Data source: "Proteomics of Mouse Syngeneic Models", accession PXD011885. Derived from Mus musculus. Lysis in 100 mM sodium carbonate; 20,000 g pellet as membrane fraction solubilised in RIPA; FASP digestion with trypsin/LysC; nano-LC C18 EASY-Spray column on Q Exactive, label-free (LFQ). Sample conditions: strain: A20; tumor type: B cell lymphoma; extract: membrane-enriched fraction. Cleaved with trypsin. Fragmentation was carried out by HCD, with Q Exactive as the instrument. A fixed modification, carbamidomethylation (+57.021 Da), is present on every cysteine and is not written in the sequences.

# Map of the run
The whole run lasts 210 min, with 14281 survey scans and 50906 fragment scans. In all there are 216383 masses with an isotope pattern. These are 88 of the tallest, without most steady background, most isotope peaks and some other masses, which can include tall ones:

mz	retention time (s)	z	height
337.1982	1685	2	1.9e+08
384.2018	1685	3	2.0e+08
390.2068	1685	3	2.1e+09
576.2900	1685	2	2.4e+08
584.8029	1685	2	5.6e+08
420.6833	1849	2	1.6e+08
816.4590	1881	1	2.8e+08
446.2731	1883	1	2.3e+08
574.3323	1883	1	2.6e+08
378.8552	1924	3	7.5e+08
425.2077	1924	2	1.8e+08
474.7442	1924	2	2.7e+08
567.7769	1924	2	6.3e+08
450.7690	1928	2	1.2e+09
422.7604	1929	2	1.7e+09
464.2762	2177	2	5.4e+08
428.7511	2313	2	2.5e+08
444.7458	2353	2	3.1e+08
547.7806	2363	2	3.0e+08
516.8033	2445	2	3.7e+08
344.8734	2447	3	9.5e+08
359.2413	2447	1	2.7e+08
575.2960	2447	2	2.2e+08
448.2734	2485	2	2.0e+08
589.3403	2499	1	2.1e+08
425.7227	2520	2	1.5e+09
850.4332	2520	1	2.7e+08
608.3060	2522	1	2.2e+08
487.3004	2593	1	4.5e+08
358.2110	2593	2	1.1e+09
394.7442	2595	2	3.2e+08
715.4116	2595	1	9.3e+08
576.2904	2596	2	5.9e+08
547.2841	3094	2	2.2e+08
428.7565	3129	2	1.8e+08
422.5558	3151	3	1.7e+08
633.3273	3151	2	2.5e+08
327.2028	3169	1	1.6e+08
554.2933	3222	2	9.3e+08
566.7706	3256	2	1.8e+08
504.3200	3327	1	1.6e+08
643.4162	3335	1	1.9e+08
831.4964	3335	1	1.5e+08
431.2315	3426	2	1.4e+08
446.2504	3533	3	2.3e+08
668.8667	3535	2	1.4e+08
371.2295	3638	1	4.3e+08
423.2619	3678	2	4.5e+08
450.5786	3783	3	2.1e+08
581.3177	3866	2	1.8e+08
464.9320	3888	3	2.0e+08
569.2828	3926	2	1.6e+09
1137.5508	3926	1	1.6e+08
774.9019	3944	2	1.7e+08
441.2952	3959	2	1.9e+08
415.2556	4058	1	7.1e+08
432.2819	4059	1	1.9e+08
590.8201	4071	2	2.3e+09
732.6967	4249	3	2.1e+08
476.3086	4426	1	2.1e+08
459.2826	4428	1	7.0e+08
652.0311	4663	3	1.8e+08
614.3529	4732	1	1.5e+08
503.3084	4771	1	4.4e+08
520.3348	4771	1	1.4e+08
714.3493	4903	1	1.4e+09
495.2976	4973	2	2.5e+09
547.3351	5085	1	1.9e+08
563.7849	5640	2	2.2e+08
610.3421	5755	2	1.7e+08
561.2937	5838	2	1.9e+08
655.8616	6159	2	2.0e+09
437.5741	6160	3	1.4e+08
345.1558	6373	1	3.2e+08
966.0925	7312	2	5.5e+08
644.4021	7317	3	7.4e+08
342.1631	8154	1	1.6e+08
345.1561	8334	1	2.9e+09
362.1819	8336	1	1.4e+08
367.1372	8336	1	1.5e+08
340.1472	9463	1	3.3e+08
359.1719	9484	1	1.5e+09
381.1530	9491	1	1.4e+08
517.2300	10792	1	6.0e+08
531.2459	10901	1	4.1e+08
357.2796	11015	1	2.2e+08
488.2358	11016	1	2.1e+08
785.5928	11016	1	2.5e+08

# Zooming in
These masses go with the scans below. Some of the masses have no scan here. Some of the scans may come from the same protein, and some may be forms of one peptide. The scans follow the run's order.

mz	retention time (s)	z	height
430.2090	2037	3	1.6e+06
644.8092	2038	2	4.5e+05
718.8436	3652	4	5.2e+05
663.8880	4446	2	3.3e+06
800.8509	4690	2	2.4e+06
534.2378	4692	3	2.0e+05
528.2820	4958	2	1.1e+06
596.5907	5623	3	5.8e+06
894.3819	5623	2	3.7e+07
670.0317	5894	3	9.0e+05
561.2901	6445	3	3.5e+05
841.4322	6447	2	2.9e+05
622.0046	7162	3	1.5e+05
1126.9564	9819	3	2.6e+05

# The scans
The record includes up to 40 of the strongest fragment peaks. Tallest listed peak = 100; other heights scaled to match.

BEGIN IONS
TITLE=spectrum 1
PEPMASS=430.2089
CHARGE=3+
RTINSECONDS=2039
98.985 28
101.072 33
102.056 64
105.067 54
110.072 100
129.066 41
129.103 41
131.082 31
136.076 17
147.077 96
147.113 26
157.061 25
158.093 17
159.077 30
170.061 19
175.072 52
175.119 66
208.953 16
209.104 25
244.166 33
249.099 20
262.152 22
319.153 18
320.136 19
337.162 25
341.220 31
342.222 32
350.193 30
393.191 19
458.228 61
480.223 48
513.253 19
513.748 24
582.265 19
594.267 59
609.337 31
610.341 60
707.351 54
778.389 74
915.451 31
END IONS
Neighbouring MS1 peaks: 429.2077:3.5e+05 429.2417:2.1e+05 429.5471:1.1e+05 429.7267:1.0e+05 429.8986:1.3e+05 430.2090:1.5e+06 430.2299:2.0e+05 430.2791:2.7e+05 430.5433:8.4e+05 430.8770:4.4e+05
Fragment matches:
m/z 175.12: y1
m/z 262.15: y2
m/z 393.19: y3
m/z 480.22: y4
m/z 594.27: y5
m/z 707.35: y6
m/z 778.39: y7
m/z 915.45: y8
m/z 458.23: y8++
m/z 175.07: b2
m/z 582.27: b6
m/z 158.09: y1-NH3
m/z 513.25: y9-H2O++
m/z 513.75: y9-NH3++
m/z 157.06: b2-H2O
m/z 147.08: a2
m/z 131.08: internal SA-CO
m/z 159.08: internal SA
m/z 209.10: internal HA
m/z 337.16: internal AQH
m/z 101.07: Imm-Q
m/z 110.07: Imm-H
Peptide call: SSAQHALNSMSR
Match confidence: very high
From: C-X-C chemokine receptor type 4 (Cxcr4, P70658)

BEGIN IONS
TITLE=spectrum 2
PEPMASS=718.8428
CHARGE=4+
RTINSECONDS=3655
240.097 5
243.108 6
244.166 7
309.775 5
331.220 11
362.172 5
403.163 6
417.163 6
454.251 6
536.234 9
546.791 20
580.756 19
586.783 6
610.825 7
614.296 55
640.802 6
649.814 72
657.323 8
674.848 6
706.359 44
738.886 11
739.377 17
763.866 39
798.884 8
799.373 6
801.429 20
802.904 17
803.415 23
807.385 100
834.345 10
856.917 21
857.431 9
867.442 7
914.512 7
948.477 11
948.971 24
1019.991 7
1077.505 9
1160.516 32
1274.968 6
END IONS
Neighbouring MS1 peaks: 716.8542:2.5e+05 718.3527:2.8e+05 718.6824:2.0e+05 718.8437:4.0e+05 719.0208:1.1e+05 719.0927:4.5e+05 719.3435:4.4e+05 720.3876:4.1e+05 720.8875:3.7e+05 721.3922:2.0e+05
Fragment matches:
m/z 331.22: y2
m/z 614.30: y12++
m/z 649.81: y13++
m/z 706.36: y14++
m/z 763.87: y15++
m/z 807.39: y16++
m/z 856.92: y17++
m/z 1019.99: y21++
m/z 1077.51: y22++
m/z 417.16: b4
m/z 834.35: b8
m/z 1160.52: b12
m/z 580.76: b12++
m/z 640.80: y13-H2O++
m/z 798.88: y16-NH3++
m/z 536.23: b11-H2O++
Peptide call: SAEESSKDPSAAVSDLAGGAAHTESADRR
Match confidence: high
From: Protein ELYS (Ahctf1, Q8CJF7)

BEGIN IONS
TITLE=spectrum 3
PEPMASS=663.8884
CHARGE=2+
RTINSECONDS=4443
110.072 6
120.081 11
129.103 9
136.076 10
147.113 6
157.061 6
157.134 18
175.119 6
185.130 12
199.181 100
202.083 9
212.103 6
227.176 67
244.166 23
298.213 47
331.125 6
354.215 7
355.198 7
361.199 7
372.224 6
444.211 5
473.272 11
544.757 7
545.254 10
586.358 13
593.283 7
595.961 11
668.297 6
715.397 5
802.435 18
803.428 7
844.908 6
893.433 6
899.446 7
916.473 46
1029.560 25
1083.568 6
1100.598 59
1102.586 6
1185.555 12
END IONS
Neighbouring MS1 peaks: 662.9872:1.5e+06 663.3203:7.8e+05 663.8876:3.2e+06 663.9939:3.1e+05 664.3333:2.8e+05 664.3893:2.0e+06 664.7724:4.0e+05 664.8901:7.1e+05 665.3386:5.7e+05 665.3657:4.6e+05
Fragment matches:
m/z 147.11: y1
m/z 244.17: y2
m/z 372.22: y3
m/z 473.27: y4
m/z 586.36: y5
m/z 715.40: y6
m/z 802.44: y7
m/z 916.47: y8
m/z 1029.56: y9
m/z 1100.60: y10
m/z 227.18: b2
m/z 298.21: b3
m/z 129.10: y1-H2O
m/z 354.22: y3-H2O
m/z 355.20: y3-NH3
m/z 899.45: y8-NH3
m/z 1083.57: y10-NH3
m/z 199.18: a2
m/z 157.13: internal IA-CO
m/z 185.13: internal IA
m/z 202.08: internal NS
m/z 331.13: internal NSE
m/z 444.21: internal INSE
Peptide call: IIAINSELTQPK
Match confidence: very high
From: Fatty acyl-CoA reductase 1 (Far1, Q922J9)

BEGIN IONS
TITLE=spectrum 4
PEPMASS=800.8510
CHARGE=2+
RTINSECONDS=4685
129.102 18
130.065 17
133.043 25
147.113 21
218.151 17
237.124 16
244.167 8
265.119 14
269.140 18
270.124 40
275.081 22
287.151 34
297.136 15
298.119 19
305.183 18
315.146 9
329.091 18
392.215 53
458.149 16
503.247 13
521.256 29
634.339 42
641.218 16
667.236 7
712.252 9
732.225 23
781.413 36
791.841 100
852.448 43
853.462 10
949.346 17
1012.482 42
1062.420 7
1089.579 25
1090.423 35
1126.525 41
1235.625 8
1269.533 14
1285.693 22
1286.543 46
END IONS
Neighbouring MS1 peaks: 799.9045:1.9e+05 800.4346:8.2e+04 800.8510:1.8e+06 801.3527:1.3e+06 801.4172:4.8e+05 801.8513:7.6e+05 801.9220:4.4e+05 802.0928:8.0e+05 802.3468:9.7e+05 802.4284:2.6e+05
Fragment matches:
m/z 147.11: y1
m/z 218.15: y2
m/z 305.18: y3
m/z 392.22: y4
m/z 521.26: y5
m/z 634.34: y6
m/z 781.41: y7
m/z 852.45: y8
m/z 1012.48: y9
m/z 1126.53: y10
m/z 1286.54: y11
m/z 315.15: b2
m/z 129.10: y1-H2O
m/z 503.25: y5-H2O
m/z 1269.53: y11-NH3
m/z 297.14: b2-H2O
m/z 298.12: b2-NH3
m/z 458.15: b3-NH3
m/z 732.23: b5-NH3
m/z 949.35: b7-H2O
m/z 1062.42: b8-H2O
m/z 287.15: a2
m/z 791.84: precursor-H2O++
m/z 275.08: internal CN
m/z 133.04: Imm-C(cam)
Peptide call: QWCNCAFLESSAK
Match confidence: very high
From: Ras-related protein Rap-1A (Rap1a, P62835)

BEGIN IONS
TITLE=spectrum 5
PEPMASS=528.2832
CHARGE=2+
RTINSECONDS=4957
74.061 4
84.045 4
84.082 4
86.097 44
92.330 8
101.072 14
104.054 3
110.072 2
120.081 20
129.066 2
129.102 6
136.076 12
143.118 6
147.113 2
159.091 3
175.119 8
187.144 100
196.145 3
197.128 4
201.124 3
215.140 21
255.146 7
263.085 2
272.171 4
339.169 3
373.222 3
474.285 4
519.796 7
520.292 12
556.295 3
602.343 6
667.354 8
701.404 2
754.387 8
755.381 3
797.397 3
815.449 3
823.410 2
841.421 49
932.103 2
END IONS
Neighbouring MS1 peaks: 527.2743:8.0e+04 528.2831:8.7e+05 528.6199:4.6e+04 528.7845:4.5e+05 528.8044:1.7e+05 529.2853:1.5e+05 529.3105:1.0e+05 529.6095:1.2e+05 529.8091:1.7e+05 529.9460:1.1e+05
Fragment matches:
m/z 175.12: y1
m/z 272.17: y2
m/z 373.22: y3
m/z 520.29: y4
m/z 667.35: y5
m/z 754.39: y6
m/z 841.42: y7
m/z 215.14: b2
m/z 255.15: y2-NH3
m/z 823.41: y7-H2O
m/z 197.13: b2-H2O
m/z 74.06: a1
m/z 187.14: a2
m/z 201.12: internal LS
m/z 86.10: Imm-L/I
m/z 120.08: Imm-F
Peptide call: TLSSFFTPR
Match confidence: very high
From: DNA ligase 1 (Lig1, P37913)

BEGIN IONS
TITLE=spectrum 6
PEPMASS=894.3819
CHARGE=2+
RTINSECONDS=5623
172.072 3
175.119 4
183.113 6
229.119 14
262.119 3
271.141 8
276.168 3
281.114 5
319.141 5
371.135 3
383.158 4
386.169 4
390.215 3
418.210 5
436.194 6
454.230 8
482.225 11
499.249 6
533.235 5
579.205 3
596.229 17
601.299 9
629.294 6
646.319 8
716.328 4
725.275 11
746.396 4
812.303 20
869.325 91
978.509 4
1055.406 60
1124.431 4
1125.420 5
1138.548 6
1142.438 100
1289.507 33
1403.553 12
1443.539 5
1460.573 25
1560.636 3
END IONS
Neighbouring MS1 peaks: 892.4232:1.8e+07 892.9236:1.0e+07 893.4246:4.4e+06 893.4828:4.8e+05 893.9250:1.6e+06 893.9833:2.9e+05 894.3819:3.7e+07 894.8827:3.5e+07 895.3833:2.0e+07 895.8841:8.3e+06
Fragment matches:
m/z 175.12: y1
m/z 276.17: y2
m/z 436.19: y3
m/z 596.23: y4
m/z 725.28: y5
m/z 812.30: y6
m/z 869.33: y7
m/z 1055.41: y8
m/z 1142.44: y9
m/z 1289.51: y10
m/z 1403.55: y11
m/z 1460.57: y12
m/z 229.12: b2
m/z 499.25: b5
m/z 646.32: b6
m/z 579.21: y4-NH3
m/z 1124.43: y9-H2O
m/z 1125.42: y9-NH3
m/z 1443.54: y12-NH3
m/z 482.23: b5-NH3
m/z 629.29: b6-NH3
m/z 716.33: b7-NH3
m/z 172.07: internal GN
m/z 262.12: internal NF
m/z 271.14: internal VGN
m/z 319.14: internal GNF
m/z 386.17: internal DVGN
m/z 418.21: internal VGNF
Peptide call: LDVGNFSWGSECCTR
Match confidence: very high
From: Small ribosomal subunit protein eS8 (Rps8, P62242)

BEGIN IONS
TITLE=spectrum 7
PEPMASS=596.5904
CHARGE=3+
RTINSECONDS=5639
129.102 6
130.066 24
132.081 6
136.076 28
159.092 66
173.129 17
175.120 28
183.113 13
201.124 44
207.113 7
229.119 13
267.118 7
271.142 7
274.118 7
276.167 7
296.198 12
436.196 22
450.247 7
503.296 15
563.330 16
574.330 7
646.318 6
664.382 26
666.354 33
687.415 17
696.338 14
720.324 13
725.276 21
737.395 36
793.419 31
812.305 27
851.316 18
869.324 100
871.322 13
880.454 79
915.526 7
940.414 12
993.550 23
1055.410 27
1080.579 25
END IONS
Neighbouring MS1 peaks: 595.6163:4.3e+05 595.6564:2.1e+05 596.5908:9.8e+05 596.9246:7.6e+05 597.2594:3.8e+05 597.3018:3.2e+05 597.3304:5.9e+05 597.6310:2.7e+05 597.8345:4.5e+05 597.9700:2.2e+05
The same neutral mass as scan 6, at another charge and at about the same time. Shared peaks include that scan's b6, y1, y2, y3, y5, y6, y7 and y8.
Fragment matches:
m/z 175.12: y1
m/z 276.17: y2
m/z 436.20: y3
m/z 725.28: y5
m/z 812.31: y6
m/z 869.32: y7
m/z 1055.41: y8
m/z 229.12: b2
m/z 646.32: b6
m/z 851.32: y7-H2O
m/z 201.12: a2
m/z 271.14: internal VGN
m/z 274.12: internal SW
m/z 159.09: Imm-W
Peptide call: LDVGNFSWGSECCTR
Match confidence: very high
From: Small ribosomal subunit protein eS8 (Rps8, P62242)

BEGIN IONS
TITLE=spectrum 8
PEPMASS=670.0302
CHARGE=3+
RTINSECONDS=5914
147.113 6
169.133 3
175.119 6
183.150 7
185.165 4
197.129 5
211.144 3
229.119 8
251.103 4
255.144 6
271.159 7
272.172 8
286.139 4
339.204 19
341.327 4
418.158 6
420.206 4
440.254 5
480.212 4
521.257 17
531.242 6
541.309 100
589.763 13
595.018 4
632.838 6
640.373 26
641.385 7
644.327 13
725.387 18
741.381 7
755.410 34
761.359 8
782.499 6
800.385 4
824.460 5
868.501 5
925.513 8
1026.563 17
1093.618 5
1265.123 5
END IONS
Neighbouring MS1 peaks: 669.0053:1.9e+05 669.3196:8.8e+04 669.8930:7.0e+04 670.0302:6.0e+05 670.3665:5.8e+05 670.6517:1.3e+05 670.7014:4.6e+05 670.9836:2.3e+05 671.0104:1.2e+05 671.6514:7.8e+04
Fragment matches:
m/z 175.12: y1
m/z 272.17: y2
m/z 541.31: y5
m/z 271.16: y5++
m/z 640.37: y6
m/z 755.41: y7
m/z 925.51: y9
m/z 1026.56: y10
m/z 229.12: b2
m/z 531.24: b5
m/z 644.33: b6
m/z 741.38: b7
m/z 255.14: y2-NH3
m/z 169.13: internal VP-CO
m/z 183.15: internal LP-CO
m/z 197.13: internal VP
m/z 211.14: internal LP
m/z 286.14: internal GLD
m/z 339.20: internal QLP
m/z 418.16: internal DSSQ
m/z 440.25: internal PLQT
Peptide call: LDSSQLPLQTGLDVPATPR
Match confidence: very high
From: Protein ELYS (Ahctf1, Q8CJF7)

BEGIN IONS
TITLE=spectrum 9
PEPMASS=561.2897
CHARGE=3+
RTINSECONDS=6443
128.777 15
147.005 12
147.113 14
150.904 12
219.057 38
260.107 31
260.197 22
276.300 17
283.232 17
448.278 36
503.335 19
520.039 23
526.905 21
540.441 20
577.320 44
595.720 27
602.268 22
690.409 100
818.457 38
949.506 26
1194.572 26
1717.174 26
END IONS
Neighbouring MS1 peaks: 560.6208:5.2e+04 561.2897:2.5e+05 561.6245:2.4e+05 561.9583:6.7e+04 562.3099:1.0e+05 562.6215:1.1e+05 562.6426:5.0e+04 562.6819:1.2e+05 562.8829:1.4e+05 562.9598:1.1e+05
Fragment matches:
m/z 147.11: y1
m/z 260.20: y2
m/z 448.28: y4
m/z 577.32: y5
m/z 690.41: y6
m/z 818.46: y7
m/z 949.51: y8
m/z 260.11: internal MQ
Peptide call: QYQEALMQLESTLK
Match confidence: very high
From: Cytochrome P450 20A1 (Cyp20a1, Q8BKE6)

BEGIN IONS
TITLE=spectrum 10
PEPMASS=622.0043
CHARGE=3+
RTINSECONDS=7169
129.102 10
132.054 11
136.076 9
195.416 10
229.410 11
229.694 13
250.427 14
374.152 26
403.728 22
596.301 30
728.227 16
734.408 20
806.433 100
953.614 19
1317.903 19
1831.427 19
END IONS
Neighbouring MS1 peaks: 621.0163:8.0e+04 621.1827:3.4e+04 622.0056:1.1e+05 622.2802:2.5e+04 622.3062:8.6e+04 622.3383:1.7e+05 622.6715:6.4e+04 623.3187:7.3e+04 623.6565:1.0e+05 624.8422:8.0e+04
Fragment matches:
m/z 596.30: y5
m/z 806.43: y7
m/z 403.73: y7++
m/z 129.10: y1-H2O
Peptide call: SPLCLLSSSLPLSSQFK
Match confidence: low
From: Protein ELYS (Ahctf1, Q8CJF7), if the peptide is right

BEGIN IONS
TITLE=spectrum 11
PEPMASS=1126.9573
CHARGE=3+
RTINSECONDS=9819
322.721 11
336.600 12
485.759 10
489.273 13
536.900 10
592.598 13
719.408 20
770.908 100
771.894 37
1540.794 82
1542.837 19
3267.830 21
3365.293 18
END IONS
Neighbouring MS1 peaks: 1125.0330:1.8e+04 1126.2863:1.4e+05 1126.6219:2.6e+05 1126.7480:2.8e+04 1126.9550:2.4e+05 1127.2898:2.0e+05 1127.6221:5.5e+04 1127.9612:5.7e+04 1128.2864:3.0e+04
Fragment matches:
m/z 489.27: y5
m/z 1540.79: y15
m/z 770.91: y15++
Peptide call: LGLAEQSVLAALAQAVSLTPPGQEFPTVVVDAGK at M+2
Match confidence: low
From: DNA ligase 1 (Lig1, P37913), if the peptide is right

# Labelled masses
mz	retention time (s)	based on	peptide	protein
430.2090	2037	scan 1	SSAQHALNSMSR	Cxcr4
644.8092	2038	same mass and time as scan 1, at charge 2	SSAQHALNSMSR	Cxcr4
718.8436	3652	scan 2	SAEESSKDPSAAVSDLAGGAAHTESADRR	Ahctf1
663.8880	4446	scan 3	IIAINSELTQPK	Far1
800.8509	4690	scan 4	QWCNCAFLESSAK	Rap1a
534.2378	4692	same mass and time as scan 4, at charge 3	QWCNCAFLESSAK	Rap1a
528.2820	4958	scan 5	TLSSFFTPR	Lig1
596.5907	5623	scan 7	LDVGNFSWGSECCTR	Rps8
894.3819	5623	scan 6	LDVGNFSWGSECCTR	Rps8
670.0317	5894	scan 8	LDSSQLPLQTGLDVPATPR	Ahctf1
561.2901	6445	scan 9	QYQEALMQLESTLK	Cyp20a1
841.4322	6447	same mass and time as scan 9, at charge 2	QYQEALMQLESTLK	Cyp20a1
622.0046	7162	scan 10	SPLCLLSSSLPLSSQFK (uncertain)	Ahctf1, if the peptide is right
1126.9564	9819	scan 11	LGLAEQSVLAALAQAVSLTPPGQEFPTVVVDAGK at M+2 (uncertain)	Lig1, if the peptide is right

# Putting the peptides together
- Scans 2 and 8: 2 peptides of Protein ELYS (Ahctf1, Q8CJF7). These scans cover residues 1938-1956 and 2029-2057 of its 2243 residues. Scan 10 may belong here too.